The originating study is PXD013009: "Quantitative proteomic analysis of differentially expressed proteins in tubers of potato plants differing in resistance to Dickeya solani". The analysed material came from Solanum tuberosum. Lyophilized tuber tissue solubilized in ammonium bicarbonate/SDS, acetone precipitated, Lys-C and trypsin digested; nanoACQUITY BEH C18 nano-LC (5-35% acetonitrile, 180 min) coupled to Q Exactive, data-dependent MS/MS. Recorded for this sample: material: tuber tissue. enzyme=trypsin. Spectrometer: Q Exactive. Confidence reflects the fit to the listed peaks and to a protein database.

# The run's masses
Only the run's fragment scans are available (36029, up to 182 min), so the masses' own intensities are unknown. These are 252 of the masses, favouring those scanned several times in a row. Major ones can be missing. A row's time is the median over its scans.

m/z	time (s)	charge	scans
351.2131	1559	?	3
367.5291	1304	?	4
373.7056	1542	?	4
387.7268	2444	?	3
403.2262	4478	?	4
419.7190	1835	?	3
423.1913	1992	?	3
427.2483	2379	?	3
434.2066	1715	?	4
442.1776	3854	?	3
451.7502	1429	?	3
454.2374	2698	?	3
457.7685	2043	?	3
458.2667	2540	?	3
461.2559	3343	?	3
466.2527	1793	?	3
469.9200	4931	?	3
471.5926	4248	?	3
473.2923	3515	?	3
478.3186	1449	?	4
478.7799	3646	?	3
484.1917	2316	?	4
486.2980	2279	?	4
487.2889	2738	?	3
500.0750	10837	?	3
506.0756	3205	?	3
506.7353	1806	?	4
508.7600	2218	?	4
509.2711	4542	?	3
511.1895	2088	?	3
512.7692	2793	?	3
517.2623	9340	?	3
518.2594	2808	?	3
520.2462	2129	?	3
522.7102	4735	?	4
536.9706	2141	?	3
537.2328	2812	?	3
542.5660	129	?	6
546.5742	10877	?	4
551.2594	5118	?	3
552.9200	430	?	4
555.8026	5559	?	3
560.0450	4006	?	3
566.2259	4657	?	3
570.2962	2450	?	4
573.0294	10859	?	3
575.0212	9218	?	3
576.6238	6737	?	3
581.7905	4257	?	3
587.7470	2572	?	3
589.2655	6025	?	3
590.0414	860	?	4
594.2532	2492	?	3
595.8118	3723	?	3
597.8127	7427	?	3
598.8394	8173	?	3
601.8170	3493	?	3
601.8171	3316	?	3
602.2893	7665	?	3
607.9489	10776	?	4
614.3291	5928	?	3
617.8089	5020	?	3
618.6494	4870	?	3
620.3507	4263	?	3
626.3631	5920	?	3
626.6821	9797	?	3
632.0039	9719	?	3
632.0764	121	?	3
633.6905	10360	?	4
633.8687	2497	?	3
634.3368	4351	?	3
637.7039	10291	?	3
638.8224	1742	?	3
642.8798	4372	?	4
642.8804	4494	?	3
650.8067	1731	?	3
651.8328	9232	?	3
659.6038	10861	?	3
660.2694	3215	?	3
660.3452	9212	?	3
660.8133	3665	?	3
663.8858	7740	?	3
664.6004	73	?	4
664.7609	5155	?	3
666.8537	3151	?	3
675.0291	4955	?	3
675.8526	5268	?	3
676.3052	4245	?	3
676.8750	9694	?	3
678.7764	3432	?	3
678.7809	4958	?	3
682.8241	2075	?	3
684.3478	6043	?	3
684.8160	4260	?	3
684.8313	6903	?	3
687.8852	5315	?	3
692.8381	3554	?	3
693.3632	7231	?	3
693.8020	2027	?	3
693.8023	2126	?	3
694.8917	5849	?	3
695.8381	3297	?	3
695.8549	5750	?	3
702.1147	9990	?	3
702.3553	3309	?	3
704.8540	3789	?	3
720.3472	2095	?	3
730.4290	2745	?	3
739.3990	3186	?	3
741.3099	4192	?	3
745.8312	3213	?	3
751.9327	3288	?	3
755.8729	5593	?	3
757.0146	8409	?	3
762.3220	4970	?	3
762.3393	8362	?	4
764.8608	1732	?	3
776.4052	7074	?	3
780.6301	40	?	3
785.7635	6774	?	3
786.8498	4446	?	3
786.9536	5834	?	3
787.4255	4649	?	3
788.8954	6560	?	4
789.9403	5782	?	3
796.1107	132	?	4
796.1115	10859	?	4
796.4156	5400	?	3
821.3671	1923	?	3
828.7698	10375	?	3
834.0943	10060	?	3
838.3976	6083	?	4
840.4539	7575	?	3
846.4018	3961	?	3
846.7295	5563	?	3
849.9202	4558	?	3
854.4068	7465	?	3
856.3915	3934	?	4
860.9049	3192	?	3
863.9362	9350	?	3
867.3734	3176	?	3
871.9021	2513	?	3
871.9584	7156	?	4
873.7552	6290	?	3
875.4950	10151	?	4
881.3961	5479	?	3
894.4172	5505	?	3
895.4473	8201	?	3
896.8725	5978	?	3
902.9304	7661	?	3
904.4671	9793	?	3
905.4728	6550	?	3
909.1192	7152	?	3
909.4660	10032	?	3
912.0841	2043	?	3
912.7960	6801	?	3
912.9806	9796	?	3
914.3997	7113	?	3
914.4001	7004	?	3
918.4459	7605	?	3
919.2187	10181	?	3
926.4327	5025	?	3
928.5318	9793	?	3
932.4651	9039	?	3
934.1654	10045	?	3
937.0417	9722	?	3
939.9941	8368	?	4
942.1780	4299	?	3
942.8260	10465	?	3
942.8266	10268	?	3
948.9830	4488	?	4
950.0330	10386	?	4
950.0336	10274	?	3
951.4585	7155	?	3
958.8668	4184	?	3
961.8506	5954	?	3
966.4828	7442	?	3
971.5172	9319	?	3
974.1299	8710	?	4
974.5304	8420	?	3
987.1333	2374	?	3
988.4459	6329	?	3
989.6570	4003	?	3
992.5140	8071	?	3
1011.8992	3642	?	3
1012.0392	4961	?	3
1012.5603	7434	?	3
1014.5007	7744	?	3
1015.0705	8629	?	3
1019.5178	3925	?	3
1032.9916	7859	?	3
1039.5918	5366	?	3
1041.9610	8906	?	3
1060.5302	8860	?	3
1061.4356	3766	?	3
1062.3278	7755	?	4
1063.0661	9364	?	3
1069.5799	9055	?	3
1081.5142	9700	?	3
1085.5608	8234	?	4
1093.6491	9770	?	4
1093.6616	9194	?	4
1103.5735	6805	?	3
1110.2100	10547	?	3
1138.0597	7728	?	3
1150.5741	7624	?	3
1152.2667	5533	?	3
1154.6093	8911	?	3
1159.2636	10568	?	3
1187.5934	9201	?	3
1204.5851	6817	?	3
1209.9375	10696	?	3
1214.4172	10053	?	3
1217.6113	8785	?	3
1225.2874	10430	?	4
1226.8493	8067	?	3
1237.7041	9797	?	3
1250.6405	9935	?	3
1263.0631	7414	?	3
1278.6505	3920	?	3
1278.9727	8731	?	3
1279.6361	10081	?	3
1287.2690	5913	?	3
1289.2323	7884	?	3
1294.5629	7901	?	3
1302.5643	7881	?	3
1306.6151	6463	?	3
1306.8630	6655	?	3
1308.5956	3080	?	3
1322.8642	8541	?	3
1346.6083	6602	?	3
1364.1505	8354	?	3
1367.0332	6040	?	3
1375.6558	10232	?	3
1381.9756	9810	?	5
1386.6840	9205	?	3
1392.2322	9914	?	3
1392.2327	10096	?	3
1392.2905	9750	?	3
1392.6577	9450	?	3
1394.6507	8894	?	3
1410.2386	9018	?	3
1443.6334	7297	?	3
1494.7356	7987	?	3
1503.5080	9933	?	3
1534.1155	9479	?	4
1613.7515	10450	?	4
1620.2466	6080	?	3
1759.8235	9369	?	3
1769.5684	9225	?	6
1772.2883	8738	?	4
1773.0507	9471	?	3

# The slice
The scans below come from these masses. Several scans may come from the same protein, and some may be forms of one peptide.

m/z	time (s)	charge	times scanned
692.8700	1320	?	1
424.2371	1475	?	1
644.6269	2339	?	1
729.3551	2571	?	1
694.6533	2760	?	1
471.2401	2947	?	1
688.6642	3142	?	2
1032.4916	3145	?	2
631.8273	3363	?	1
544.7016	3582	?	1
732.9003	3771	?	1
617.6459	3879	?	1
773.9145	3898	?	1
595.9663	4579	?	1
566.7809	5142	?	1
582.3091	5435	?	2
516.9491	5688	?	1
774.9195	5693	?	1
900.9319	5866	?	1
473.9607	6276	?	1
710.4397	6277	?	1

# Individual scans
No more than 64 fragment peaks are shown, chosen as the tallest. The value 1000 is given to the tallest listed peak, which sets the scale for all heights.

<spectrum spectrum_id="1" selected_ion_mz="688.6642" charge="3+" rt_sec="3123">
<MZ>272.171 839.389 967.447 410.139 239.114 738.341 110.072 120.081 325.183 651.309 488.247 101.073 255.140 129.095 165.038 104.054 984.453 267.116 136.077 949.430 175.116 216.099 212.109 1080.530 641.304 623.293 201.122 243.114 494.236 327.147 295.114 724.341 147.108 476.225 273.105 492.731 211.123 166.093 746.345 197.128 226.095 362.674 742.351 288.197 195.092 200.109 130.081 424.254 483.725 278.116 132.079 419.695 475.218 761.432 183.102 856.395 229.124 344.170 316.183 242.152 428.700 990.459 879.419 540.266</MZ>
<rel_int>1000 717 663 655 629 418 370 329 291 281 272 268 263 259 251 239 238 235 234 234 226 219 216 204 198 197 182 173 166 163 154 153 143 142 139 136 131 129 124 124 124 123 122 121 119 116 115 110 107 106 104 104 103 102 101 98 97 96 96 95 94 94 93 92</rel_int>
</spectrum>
Peptide matches:
  HTPGTFTNQLQTSYSEPR 99%
Protein: Small ribosomal subunit protein uS2 (KY290_030255, A0ABQ7UN40)
Ions assigned:
immonium H 110.07
immonium F 120.08
immonium Y 136.08
y1+ 175.12
int TN 216.10
b2+ 239.11
int QL 242.15
y2+ 272.17
b7-H2O++ 362.67
b8-H2O++ 419.70
b8++ 428.70
y8-H2O++ 475.22
b5-H2O+ 476.23
b9-H2O++ 483.73
y4+ 488.25
b9++ 492.73
b5+ 494.24
b10-H2O++ 540.27
b6-H2O+ 623.29
b6+ 641.30
y5+ 651.31
b7-H2O+ 724.34
y6+ 738.34
b7+ 742.35
y7+ 839.39
b8+ 856.40
y8-H2O+ 949.43
y8+ 967.45
b9+ 984.45
y9+ 1080.53

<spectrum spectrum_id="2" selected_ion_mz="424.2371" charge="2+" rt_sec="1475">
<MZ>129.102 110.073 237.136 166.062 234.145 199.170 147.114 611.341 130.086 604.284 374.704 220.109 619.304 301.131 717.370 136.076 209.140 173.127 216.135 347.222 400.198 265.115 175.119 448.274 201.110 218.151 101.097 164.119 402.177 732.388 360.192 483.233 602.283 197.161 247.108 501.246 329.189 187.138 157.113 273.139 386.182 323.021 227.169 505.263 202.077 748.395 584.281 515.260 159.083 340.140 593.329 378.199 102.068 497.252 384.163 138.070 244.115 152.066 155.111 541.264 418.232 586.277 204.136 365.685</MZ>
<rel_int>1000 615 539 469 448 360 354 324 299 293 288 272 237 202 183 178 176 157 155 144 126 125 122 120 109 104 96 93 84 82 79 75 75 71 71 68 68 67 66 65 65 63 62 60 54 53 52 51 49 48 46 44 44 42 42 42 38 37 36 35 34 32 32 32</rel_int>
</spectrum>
Peptide matches:
  VHYTISK 99%
Protein: ATP synthase subunit epsilon, mitochondrial (M1CIJ0)
Ions assigned:
immonium H 110.07
y1-H2O+ 129.10
y1-NH3+ 130.09
immonium Y 136.08
y1+ 147.11
a2+ 209.14
y2-H2O+ 216.14
y2+ 234.15
b2+ 237.14
int HY 301.13
y3+ 347.22
y6++ 374.70
b3+ 400.20
int HYT 402.18
y4+ 448.27
b4-H2O+ 483.23
b4+ 501.25
int HYTI 515.26
y5-H2O+ 593.33
y5+ 611.34
y6+ 748.40

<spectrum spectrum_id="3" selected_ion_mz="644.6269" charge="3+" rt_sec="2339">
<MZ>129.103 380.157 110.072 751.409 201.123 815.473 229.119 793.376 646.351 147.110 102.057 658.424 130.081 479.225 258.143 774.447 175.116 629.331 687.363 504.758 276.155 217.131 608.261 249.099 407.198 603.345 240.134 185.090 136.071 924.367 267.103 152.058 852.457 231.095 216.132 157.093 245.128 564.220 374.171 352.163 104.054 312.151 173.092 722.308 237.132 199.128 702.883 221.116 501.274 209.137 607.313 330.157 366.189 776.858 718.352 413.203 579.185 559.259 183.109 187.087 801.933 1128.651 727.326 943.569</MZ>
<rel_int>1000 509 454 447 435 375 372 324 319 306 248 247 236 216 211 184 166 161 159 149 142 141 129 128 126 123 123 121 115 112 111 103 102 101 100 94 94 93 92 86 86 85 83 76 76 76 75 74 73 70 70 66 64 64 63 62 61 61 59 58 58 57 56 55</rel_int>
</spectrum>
Peptide matches:
  (ac)-AEHVENSDSKGESLMEK 99%
Protein: Reticulon-like protein (KY290_002332, A0ABQ7WPS0)
Ions assigned:
immonium M 104.05
immonium H 110.07
y1-H2O+ 129.10
y1+ 147.11
y2-H2O+ 258.14
y2+ 276.16
a3+ 352.16
int LME 374.17
b3+ 380.16
y3+ 407.20
b4+ 479.23
y9++ 504.76
y5+ 607.31
b5+ 608.26
y6-H2O+ 718.35
b6+ 722.31
y13++ 727.33
y14++ 776.86
y7+ 793.38
b8+ 924.37

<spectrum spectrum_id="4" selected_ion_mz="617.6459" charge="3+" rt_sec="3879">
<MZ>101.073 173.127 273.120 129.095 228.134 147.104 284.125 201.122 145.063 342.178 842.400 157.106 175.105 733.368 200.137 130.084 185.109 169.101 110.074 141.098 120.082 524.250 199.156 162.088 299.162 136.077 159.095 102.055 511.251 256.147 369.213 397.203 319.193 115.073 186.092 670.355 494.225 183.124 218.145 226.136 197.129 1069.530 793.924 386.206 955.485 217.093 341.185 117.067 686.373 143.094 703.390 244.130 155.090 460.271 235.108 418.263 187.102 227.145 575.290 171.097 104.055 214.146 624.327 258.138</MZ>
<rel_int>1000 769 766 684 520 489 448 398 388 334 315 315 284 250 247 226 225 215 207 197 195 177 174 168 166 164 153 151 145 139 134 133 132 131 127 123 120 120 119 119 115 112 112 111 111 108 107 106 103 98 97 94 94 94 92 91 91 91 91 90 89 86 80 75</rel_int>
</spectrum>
Peptide matches:
  SGQLPADLNIGDHDVTAK 99%
Protein: Uncharacterized protein (Q38M62)
Ions assigned:
immonium H 110.07
a2+ 117.07
b2+ 145.06
y2-NH3+ 201.12
b3+ 273.12
int PAD 284.13
y3+ 319.19
b4+ 386.21
y4+ 418.26
int PADLN 511.25
y6+ 670.36
y14++ 733.37
y8+ 842.40
y9+ 955.49
y10+ 1069.53

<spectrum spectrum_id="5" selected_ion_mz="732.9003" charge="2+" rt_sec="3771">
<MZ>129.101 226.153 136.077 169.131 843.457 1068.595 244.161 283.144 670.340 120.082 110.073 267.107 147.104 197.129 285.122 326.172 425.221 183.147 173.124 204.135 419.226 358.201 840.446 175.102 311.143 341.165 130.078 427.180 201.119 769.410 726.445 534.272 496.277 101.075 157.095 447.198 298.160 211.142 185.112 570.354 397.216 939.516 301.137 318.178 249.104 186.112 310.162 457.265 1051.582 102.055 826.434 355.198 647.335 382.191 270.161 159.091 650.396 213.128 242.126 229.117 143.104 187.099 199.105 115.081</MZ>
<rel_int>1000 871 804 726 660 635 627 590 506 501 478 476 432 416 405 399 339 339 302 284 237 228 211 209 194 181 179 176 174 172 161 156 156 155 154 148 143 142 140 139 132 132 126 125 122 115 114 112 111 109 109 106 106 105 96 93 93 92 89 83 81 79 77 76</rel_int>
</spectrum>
Peptide matches:
  TVPVEVAVPAEEPK 90%
Protein: Uncharacterized protein (Q38M62)
Ions assigned:
immonium E 102.06
y1-H2O+ 129.10
y2-H2O+ 226.15
y2+ 244.16
y3-H2O+ 355.20
y6+ 670.34
y7+ 769.41
y8+ 840.45
y9+ 939.52

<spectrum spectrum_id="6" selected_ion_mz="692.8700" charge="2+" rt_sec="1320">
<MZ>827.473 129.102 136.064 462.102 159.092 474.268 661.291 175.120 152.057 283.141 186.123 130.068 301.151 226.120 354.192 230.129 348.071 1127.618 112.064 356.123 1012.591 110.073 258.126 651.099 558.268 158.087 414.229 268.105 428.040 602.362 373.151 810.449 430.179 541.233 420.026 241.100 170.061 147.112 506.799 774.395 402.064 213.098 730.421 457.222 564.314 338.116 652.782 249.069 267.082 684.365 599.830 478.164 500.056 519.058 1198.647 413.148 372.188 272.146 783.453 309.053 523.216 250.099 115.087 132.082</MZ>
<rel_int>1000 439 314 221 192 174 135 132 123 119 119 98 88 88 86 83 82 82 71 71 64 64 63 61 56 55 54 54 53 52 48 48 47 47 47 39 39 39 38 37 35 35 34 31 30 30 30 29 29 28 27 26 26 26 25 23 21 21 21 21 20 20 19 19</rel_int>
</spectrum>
Peptide matches:
  WADGKPQKPTTR 99%
Protein: ATP synthase subunit epsilon, mitochondrial (M1CIJ0)
Ions assigned:
immonium W 159.09
y1+ 175.12
int GK 186.12
int PQ 226.12
a2+ 230.13
b2+ 258.13
int DGK 301.15
int ADGK 372.19
b3+ 373.15
y4+ 474.27
y9++ 506.80
b5+ 558.27
y10++ 564.31
y11++ 599.83
y5+ 602.36
precursor-NH3++ 684.37
y6+ 730.42
y7-NH3+ 810.45
y7+ 827.47
y9+ 1012.59
y10+ 1127.62
y11+ 1198.65

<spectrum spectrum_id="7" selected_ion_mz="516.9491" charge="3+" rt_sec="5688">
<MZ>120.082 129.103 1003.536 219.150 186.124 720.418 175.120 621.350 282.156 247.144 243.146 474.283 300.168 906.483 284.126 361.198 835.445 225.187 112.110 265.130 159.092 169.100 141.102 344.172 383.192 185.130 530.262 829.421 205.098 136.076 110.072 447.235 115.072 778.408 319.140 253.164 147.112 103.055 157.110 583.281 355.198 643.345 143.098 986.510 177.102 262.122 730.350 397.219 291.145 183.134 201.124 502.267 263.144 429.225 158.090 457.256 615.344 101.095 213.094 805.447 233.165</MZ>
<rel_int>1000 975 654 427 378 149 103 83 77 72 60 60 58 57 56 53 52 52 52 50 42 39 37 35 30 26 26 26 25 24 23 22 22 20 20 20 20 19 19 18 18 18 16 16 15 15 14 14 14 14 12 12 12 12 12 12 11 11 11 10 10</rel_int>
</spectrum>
Peptide matches:
  VFGGGKPADVFLWR 99%
Protein: Reticulon-like protein (KY290_002332, A0ABQ7WPS0)
Ions assigned:
immonium F 120.08
y1-NH3+ 158.09
immonium W 159.09
y1+ 175.12
int FG-CO 177.10
int GK 186.12
int FG 205.10
a2+ 219.15
int GGK 243.15
b2+ 247.14
int PAD 284.13
int GGGK 300.17
int FGGG 319.14
y2-NH3+ 344.17
y2+ 361.20
int PADV 383.19
int FLW 447.24
y3-NH3+ 457.26
y3+ 474.28
y8++ 502.27
int PADVF 530.26
y4+ 621.35
int PADVFL 643.35
y5+ 720.42
b9+ 829.42
y6+ 835.45
y7+ 906.48
y8-NH3+ 986.51
y8+ 1003.54

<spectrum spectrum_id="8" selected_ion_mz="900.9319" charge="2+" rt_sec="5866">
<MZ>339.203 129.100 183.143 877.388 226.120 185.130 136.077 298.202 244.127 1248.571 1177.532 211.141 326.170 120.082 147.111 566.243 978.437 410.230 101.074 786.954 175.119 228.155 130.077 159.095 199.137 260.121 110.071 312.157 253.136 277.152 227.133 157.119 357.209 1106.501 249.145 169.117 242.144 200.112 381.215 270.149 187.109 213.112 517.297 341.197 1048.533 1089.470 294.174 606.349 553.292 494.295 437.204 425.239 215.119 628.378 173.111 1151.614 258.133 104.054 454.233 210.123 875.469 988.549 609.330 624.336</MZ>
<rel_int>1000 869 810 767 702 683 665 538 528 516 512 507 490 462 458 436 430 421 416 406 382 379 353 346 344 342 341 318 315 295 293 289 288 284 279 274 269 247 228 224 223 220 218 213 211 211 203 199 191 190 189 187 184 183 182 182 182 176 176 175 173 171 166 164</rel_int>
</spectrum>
Peptide matches:
  VDPLQAAQTPVDEMMR 99%
Protein: Arabinogalactan protein (KY290_012939, A0ABQ7VM65)
Ions assigned:
immonium M 104.05
y1+ 175.12
a2+ 187.11
b3+ 312.16
int DPL 326.17
int PLQ 339.20
b4+ 425.24
y3+ 437.20
int DPLQ 454.23
b5+ 553.29
y4+ 566.24
b6+ 624.34
y7+ 877.39
y8+ 978.44
y9-NH3+ 1089.47
y9+ 1106.50
y10+ 1177.53
y11+ 1248.57

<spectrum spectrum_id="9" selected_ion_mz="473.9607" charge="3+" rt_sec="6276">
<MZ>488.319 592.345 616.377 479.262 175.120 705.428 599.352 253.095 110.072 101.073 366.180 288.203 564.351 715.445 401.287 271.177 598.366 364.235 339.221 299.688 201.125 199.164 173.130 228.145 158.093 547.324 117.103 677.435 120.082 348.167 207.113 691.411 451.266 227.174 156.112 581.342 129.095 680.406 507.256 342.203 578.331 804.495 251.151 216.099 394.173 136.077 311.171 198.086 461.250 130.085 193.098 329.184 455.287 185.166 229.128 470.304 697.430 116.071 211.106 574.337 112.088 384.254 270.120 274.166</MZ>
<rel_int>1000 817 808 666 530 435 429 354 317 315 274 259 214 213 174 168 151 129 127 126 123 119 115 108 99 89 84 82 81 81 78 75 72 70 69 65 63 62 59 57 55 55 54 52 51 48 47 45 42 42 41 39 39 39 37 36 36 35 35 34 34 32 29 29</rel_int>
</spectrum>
Peptide matches:
  LLHDLIVQSLLR 99%
Protein: V-type proton ATPase subunit E (KY290_035156, A0ABQ7U725)
Ions assigned:
immonium Q 101.07
immonium H 110.07
immonium R-NH3 112.09
y1-NH3+ 158.09
int SL-CO 173.13
y1+ 175.12
int QS-H2O 198.09
int SL 201.13
int QS 216.10
b2+ 227.17
int LH 251.15
int HD 253.10
y2-NH3+ 271.18
y2+ 288.20
y5-H2O++ 299.69
int QSL-H2O 311.17
int QSL 329.18
int DLI 342.20
b3+ 364.24
int LHD 366.18
y3+ 401.29
a4+ 451.27
b4-H2O+ 461.25
y4-H2O+ 470.30
b4+ 479.26
y4+ 488.32
a5+ 564.35
b5-H2O+ 574.34
b5+ 592.35
y5-H2O+ 598.37
y5-NH3+ 599.35
y5+ 616.38
a6+ 677.44
y6-H2O+ 697.43
b6+ 705.43
y6+ 715.45
b7+ 804.50

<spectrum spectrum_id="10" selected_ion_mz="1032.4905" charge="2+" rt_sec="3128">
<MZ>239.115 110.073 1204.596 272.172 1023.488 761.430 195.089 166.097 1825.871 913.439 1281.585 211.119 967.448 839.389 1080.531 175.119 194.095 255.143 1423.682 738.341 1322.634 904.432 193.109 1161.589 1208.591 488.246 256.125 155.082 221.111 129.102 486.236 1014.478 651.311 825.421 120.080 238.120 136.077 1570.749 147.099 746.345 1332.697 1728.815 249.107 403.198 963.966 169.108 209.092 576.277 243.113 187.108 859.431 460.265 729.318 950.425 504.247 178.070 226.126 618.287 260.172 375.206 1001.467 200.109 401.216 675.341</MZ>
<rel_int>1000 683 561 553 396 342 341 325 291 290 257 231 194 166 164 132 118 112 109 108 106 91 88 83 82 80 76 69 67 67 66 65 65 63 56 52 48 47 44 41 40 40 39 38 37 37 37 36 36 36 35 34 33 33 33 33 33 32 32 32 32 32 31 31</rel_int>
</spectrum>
Same neutral mass as scan 1, in a different charge state and at about the same time. Recurring here: that scan's y1+, y2+, y4+, y5+, y6+, y7+, y8+ and y9+.
Peptide matches:
  HTPGTFTNQLQTSYSEPR 99%
Protein: Small ribosomal subunit protein uS2 (KY290_030255, A0ABQ7UN40)
Ions assigned:
immonium H 110.07
immonium F 120.08
immonium Y 136.08
int PG 155.08
y1+ 175.12
a2+ 211.12
b2+ 239.12
y2-NH3+ 255.14
y2+ 272.17
y3+ 401.22
int PGTF 403.20
y4+ 488.25
int PGTFT 504.25
int PGTFTN 618.29
y5+ 651.31
y6+ 738.34
y7+ 839.39
y16-H2O++ 904.43
y16++ 913.44
y8-NH3+ 950.43
y17++ 963.97
y8+ 967.45
precursor-H2O++ 1023.49
y9+ 1080.53
y10+ 1208.59
y11+ 1322.63
y12+ 1423.68
y13+ 1570.75
y15+ 1728.82
y16+ 1825.87

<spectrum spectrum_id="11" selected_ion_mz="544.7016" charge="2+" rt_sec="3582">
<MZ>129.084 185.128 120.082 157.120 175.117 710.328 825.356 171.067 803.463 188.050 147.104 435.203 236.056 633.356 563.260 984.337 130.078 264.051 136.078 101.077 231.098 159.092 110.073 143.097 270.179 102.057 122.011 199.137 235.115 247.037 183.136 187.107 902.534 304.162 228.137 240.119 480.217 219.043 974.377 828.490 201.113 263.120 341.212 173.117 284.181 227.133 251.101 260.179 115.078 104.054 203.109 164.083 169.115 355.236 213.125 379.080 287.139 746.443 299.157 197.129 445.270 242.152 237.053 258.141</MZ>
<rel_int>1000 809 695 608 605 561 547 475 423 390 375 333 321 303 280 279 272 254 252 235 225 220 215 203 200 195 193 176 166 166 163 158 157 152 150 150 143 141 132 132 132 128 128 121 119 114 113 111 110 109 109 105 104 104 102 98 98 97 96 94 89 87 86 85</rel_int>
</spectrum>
Peptide matches:
  NC(mmts)DFQMER 99%
Protein: Small ribosomal subunit protein uS2 (KY290_030255, A0ABQ7UN40)
Ions assigned:
immonium M 104.05
immonium F 120.08
y1+ 175.12
a2+ 236.06
b2+ 264.05
y2-NH3+ 287.14
y2+ 304.16
b3+ 379.08
y3+ 435.20
y4+ 563.26
y5+ 710.33
y6+ 825.36

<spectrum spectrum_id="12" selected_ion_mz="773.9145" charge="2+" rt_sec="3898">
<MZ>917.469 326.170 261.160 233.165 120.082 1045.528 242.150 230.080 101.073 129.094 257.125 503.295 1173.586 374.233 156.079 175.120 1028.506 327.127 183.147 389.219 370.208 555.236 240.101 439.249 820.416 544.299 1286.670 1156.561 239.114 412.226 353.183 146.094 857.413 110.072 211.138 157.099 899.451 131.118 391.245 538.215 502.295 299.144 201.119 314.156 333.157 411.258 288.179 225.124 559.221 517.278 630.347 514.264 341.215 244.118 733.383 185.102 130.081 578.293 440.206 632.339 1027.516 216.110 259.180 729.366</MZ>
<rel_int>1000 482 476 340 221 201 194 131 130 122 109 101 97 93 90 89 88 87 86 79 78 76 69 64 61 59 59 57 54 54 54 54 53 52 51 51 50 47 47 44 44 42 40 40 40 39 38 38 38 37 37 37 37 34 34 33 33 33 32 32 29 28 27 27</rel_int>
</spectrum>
Peptide matches:
  IFLQQPSTESQLR 99%
Protein: Arabinogalactan protein (KY290_012939, A0ABQ7VM65)
Ions assigned:
immonium F 120.08
y1+ 175.12
a2+ 233.17
int LQ 242.15
int QQ 257.13
b2+ 261.16
int LQQ 370.21
int FLQ 389.22
y4+ 503.30
y9-H2O++ 514.26
int FLQQ 517.28
y10-H2O++ 578.29
y5+ 632.34
y6+ 733.38
y7+ 820.42
y8-H2O+ 899.45
y8+ 917.47
b9-NH3+ 1027.52
y9-NH3+ 1028.51
y9+ 1045.53
y10-NH3+ 1156.56
y10+ 1173.59
y11+ 1286.67

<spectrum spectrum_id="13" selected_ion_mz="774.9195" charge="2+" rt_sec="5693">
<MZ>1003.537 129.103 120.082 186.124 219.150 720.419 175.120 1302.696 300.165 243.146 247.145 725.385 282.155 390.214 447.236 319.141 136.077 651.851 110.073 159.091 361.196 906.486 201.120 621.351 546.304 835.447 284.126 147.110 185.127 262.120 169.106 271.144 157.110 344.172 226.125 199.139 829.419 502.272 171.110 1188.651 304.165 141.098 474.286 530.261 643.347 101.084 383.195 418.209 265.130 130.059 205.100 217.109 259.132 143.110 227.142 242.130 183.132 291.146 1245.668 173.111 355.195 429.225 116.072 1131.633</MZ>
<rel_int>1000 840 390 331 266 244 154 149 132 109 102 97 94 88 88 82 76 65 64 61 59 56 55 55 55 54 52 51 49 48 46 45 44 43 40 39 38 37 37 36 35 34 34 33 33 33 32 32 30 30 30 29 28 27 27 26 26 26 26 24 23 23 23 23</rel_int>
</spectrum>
The same neutral mass as scan 7, at another charge and at about the same time. Recurring here: scan 7's y2+, y3+, y4+, y5+, y6+, y7+, y8+ and y8++.
Peptide matches:
  VFGGGKPADVFLWR 99%
Protein: Reticulon-like protein (KY290_002332, A0ABQ7WPS0)
Ions assigned:
immonium F 120.08
immonium W 159.09
y1+ 175.12
int GK 186.12
a2+ 219.15
int GGK 243.15
b2+ 247.15
int FGG 262.12
int PAD 284.13
int GGGK 300.17
b3+ 304.17
int FGGG 319.14
y2-NH3+ 344.17
y2+ 361.20
int PADV 383.20
a5+ 390.21
b5+ 418.21
int FLW 447.24
y3+ 474.29
y8++ 502.27
int PADVF 530.26
b6+ 546.30
y4+ 621.35
int PADVFL 643.35
y12++ 651.85
y5+ 720.42
y13++ 725.39
b9+ 829.42
y6+ 835.45
y7+ 906.49
y8+ 1003.54
y9+ 1131.63
b12+ 1188.65
y11+ 1245.67
y12+ 1302.70

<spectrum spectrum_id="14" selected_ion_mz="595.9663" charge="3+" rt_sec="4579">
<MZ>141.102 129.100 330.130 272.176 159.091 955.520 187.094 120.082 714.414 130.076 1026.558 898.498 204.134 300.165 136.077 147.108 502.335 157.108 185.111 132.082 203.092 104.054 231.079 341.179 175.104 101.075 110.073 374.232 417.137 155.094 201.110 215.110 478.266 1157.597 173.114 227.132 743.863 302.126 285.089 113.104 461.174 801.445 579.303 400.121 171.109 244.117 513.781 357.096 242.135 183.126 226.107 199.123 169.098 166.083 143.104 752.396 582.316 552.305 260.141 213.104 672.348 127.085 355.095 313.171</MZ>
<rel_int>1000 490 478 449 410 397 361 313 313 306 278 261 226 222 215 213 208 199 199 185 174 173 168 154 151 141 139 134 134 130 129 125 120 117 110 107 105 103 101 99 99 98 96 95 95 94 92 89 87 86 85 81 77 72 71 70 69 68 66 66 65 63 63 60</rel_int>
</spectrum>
Peptide matches:
  LWDDVMAGPSPDKGLGK 99%
Protein: Uncharacterized protein (KY290_014536, A0ABQ7VQK2)
Ions assigned:
immonium M 104.05
y1-H2O+ 129.10
immonium W 159.09
y2+ 204.13
a2+ 272.18
int DDV 330.13
int PDK 341.18
int WDD 417.14
y10++ 478.27
y5+ 502.34
y11++ 513.78
y12++ 579.30
y7+ 714.41
y15++ 743.86
y8+ 801.45
y9+ 898.50
y10+ 955.52
y11+ 1026.56
y12+ 1157.60

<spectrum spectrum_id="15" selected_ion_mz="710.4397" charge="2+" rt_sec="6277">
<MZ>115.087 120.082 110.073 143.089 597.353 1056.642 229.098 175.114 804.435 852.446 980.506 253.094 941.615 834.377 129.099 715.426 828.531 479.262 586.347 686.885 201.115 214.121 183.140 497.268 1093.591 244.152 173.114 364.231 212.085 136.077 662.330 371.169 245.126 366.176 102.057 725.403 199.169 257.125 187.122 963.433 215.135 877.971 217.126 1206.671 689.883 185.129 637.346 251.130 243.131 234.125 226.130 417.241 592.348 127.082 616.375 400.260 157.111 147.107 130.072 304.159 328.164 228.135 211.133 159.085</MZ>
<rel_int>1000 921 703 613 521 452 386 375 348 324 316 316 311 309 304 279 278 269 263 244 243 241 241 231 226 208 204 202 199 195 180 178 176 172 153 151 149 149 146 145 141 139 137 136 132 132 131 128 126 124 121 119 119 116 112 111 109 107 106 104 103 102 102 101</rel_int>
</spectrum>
Same neutral mass as scan 9, at another charge and at about the same time. The peaks in common include that scan's b3+, b4+, b5+ and y5+.
Peptide matches:
  LLHDLIVQSLLR 90%
Protein: V-type proton ATPase subunit E (KY290_035156, A0ABQ7U725)
Ions assigned:
immonium H 110.07
b3+ 364.23
b4+ 479.26
b5+ 592.35
y10++ 597.35
y5+ 616.38
y7+ 828.53
y8+ 941.62
y9+ 1056.64

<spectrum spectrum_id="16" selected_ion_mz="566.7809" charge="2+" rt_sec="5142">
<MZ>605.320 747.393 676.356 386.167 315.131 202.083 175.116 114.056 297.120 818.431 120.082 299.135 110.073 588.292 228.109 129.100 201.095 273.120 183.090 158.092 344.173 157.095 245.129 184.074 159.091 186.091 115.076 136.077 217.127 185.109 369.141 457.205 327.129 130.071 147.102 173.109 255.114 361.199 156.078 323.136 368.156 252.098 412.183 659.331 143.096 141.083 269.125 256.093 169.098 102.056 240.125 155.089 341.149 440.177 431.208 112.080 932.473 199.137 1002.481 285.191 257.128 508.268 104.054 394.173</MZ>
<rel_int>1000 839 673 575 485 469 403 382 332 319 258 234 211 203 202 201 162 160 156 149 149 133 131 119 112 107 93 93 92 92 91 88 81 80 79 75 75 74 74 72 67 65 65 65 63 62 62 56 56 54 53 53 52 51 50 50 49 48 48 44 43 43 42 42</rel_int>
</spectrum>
Peptide matches:
  (ac)-ASNAAAPFWR 99%
Protein: ATP synthase subunit epsilon, mitochondrial (M1CIJ0)
Ions assigned:
b1+ 114.06
immonium F 120.08
y1-NH3+ 158.09
immonium W 159.09
int AP 169.10
y1+ 175.12
int SN 202.08
int PF 245.13
int SNA 273.12
b3-H2O+ 297.12
b3+ 315.13
y2-NH3+ 344.17
y2+ 361.20
b4-H2O+ 368.16
b4-NH3+ 369.14
b4+ 386.17
int PFW 431.21
b5-NH3+ 440.18
b5+ 457.21
y3+ 508.27
y4-NH3+ 588.29
y4+ 605.32
y5-NH3+ 659.33
y5+ 676.36
y6+ 747.39
y7+ 818.43
y8+ 932.47
y9-NH3+ 1002.48

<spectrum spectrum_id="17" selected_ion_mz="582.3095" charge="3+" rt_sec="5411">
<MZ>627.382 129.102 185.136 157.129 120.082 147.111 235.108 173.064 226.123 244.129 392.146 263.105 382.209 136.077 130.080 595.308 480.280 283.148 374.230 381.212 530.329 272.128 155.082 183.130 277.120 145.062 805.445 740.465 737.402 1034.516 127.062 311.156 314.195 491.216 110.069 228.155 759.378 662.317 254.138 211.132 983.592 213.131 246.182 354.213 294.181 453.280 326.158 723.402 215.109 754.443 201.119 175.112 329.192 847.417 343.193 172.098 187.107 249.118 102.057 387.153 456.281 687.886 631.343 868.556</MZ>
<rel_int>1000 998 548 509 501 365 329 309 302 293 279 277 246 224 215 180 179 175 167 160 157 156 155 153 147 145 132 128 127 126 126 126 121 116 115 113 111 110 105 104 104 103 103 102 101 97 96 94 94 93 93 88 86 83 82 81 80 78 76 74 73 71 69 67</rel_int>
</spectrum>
Peptide matches:
  DGVDFEVDKIPGVGAVK 99%
Protein: Arabinogalactan protein (KY290_012939, A0ABQ7VM65)
Ions assigned:
immonium F 120.08
y1-H2O+ 129.10
a2+ 145.06
y1+ 147.11
a3+ 244.13
y2+ 246.18
b3+ 272.13
y7++ 314.20
int PGVGA 382.21
b4+ 387.15
int DFE 392.15
y5-NH3+ 456.28
int VDFE 491.22
y6+ 530.33
y7+ 627.38
y14++ 737.40
y8+ 740.47
y9+ 868.56
y10+ 983.59

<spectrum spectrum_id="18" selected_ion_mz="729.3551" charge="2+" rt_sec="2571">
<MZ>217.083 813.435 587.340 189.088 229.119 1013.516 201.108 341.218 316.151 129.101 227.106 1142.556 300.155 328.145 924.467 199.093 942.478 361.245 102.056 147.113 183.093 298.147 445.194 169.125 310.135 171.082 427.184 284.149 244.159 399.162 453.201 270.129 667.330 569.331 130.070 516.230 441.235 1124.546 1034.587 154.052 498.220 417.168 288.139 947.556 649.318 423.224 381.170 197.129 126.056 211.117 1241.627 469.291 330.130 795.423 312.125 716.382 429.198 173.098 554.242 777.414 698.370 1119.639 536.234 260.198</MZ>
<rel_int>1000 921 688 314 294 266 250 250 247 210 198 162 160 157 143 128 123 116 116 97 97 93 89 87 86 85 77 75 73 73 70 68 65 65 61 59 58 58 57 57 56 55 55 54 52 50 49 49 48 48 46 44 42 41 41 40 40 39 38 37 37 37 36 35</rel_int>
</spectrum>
Peptide matches:
  SEVEAEPEPETLK 99%
Protein: Reticulon-like protein (KY290_002332, A0ABQ7WPS0)
Ions assigned:
immonium E 102.06
y1-H2O+ 129.10
y1+ 147.11
a2+ 189.09
b2+ 217.08
int EV 229.12
y2+ 260.20
int VEA 300.16
b3+ 316.15
int EAE 330.13
y3+ 361.25
b4-H2O+ 427.18
int EVEA 429.20
int PETL 441.24
b4+ 445.19
int EPEP 453.20
b5-H2O+ 498.22
b5+ 516.23
int PEPET 554.24
y5-H2O+ 569.33
y5+ 587.34
int PEPETL 667.33
y6-H2O+ 698.37
y6+ 716.38
y7-H2O+ 795.42
y7+ 813.44
y8-H2O+ 924.47
y8+ 942.48
y9+ 1013.52
y10-H2O+ 1124.55
y10+ 1142.56
y11+ 1241.63

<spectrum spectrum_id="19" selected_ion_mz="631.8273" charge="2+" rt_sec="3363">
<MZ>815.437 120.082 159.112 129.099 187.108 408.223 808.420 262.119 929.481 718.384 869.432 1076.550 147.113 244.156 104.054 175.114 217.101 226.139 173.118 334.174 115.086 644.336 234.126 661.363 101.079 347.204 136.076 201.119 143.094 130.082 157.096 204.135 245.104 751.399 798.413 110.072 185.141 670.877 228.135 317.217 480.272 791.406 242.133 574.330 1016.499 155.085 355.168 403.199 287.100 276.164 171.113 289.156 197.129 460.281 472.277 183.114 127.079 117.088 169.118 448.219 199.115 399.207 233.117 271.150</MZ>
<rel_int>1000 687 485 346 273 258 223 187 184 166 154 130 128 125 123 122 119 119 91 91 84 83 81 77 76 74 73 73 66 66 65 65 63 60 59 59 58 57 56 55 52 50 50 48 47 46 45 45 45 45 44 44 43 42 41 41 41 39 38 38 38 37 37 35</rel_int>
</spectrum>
Peptide matches:
  SVFNPGSNLATR 99%
Protein: Uncharacterized protein (KY290_014536, A0ABQ7VQK2)
Ions assigned:
immonium F 120.08
a2+ 159.11
b2+ 187.11
int NL 228.14
int FN 262.12
y2+ 276.16
b3+ 334.17
y3+ 347.20
y8++ 408.22
b4+ 448.22
y5+ 574.33
y6-NH3+ 644.34
y6+ 661.36
y7+ 718.38
y8-NH3+ 798.41
y8+ 815.44
y9+ 929.48
y10+ 1076.55

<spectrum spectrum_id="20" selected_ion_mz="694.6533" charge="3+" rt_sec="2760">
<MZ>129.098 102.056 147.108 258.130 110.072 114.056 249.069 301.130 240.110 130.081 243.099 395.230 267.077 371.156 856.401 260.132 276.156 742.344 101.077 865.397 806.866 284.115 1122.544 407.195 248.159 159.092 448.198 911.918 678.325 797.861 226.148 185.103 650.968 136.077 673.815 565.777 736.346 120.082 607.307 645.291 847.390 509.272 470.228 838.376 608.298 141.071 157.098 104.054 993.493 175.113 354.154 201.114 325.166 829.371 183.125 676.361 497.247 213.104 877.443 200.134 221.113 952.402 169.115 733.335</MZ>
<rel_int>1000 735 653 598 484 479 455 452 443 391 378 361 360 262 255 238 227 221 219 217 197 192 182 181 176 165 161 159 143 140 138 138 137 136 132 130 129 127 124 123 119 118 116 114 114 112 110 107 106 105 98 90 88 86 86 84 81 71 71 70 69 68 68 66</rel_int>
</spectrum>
Peptide matches:
  (ac)-AEQVEHSEHKEESLMEK 99%
Protein: a variant or close relative of Reticulon-like protein (KY290_002332, A0ABQ7WPS0)
Ions assigned:
immonium E 102.06
immonium M 104.05
immonium H 110.07
b1+ 114.06
b2+ 243.10
y2+ 276.16
b3+ 371.16
y3+ 407.20
b4+ 470.23
y8++ 497.25
y9++ 565.78
y5+ 607.31
b11++ 673.82
y12-H2O++ 733.34
y6+ 736.35
y12++ 742.34
y13-H2O++ 797.86
y13++ 806.87
b14-H2O++ 829.37
b14++ 838.38
y7-H2O+ 847.39
y14++ 856.40
y7+ 865.40
y15-NH3++ 911.92
b8+ 952.40
y8+ 993.49

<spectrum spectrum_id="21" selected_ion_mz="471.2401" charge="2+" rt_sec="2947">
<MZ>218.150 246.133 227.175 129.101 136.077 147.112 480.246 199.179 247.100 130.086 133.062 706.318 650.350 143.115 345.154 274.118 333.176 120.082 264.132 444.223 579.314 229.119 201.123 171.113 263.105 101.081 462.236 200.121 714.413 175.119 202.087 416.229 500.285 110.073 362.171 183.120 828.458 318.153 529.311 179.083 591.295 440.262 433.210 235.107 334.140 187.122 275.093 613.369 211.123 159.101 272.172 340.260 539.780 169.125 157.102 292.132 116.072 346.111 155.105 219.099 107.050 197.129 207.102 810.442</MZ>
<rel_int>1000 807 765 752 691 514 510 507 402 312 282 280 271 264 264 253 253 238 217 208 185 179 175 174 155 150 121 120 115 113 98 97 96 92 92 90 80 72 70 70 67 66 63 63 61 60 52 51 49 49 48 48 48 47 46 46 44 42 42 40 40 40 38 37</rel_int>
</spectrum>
Peptide matches:
  QYAVFDAK 99%
Protein: Reticulon-like protein (KY290_002332, A0ABQ7WPS0)
Ions assigned:
immonium F 120.08
y1-H2O+ 129.10
y1-NH3+ 130.09
immonium Y 136.08
y1+ 147.11
int AV 171.11
y2-NH3+ 201.12
y2+ 218.15
int YA 235.11
int FD 263.11
a2+ 264.13
b2-H2O+ 274.12
b2+ 292.13
y3+ 333.18
int FDA 334.14
b3-H2O+ 345.15
int VFD 362.17
int AVFD 433.21
b4-H2O+ 444.22
b4+ 462.24
y4+ 480.25
y5+ 579.31
b5-H2O+ 591.30
y6+ 650.35
b6-H2O+ 706.32

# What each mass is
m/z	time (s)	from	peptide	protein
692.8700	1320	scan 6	WADGKPQKPTTR	ATP synthase subunit epsilon, mitochondrial (M1CIJ0)
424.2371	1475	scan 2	VHYTISK	ATP synthase subunit epsilon, mitochondrial (M1CIJ0)
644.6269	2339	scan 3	(ac)-AEHVENSDSKGESLMEK	Reticulon-like protein (A0ABQ7WPS0)
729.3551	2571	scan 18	SEVEAEPEPETLK	Reticulon-like protein (A0ABQ7WPS0)
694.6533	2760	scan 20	(ac)-AEQVEHSEHKEESLMEK	a variant or close relative of Reticulon-like protein (A0ABQ7WPS0)
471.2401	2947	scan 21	QYAVFDAK	Reticulon-like protein (A0ABQ7WPS0)
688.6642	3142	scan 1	HTPGTFTNQLQTSYSEPR	Small ribosomal subunit protein uS2 (A0ABQ7UN40)
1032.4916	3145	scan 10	HTPGTFTNQLQTSYSEPR	Small ribosomal subunit protein uS2 (A0ABQ7UN40)
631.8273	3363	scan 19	SVFNPGSNLATR	Uncharacterized protein (A0ABQ7VQK2)
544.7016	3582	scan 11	NC(mmts)DFQMER	Small ribosomal subunit protein uS2 (A0ABQ7UN40)
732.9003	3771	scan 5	TVPVEVAVPAEEPK	Uncharacterized protein (Q38M62)
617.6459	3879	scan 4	SGQLPADLNIGDHDVTAK	Uncharacterized protein (Q38M62)
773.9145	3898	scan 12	IFLQQPSTESQLR	Arabinogalactan protein (A0ABQ7VM65)
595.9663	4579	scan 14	LWDDVMAGPSPDKGLGK	Uncharacterized protein (A0ABQ7VQK2)
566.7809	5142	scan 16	(ac)-ASNAAAPFWR	ATP synthase subunit epsilon, mitochondrial (M1CIJ0)
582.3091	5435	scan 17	DGVDFEVDKIPGVGAVK	Arabinogalactan protein (A0ABQ7VM65)
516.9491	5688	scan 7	VFGGGKPADVFLWR	Reticulon-like protein (A0ABQ7WPS0)
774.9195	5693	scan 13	VFGGGKPADVFLWR	Reticulon-like protein (A0ABQ7WPS0)
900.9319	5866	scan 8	VDPLQAAQTPVDEMMR	Arabinogalactan protein (A0ABQ7VM65)
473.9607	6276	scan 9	LLHDLIVQSLLR	V-type proton ATPase subunit E (A0ABQ7U725)
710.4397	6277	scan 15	LLHDLIVQSLLR	V-type proton ATPase subunit E (A0ABQ7U725)

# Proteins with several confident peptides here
- Scans 1, 10 and 11: 2 peptides of Small ribosomal subunit protein uS2 (KY290_030255, A0ABQ7UN40). These scans cover residues 30-37 and 104-121 of its 299 residues.
- Scans 2, 6 and 16: 3 peptides of ATP synthase subunit epsilon, mitochondrial (M1CIJ0). These scans cover residues 2-11 and 46-64 of its 70 residues.
- Scans 3, 7, 13, 18, 20 and 21: 5 peptides of Reticulon-like protein (KY290_002332, A0ABQ7WPS0) or of its close relatives.
- Scans 4 and 5: 2 peptides of Uncharacterized protein (Q38M62). These scans cover residues 178-191 and 231-248 of its 286 residues.
- Scans 8, 12 and 17: 3 peptides of Arabinogalactan protein (KY290_012939, A0ABQ7VM65). These scans cover residues 26-42, 148-163 and 175-187 of its 195 residues.
- Scans 14 and 19: 2 peptides of Uncharacterized protein (KY290_014536, A0ABQ7VQK2). These scans cover residues 7-23 and 77-88 of its 123 residues.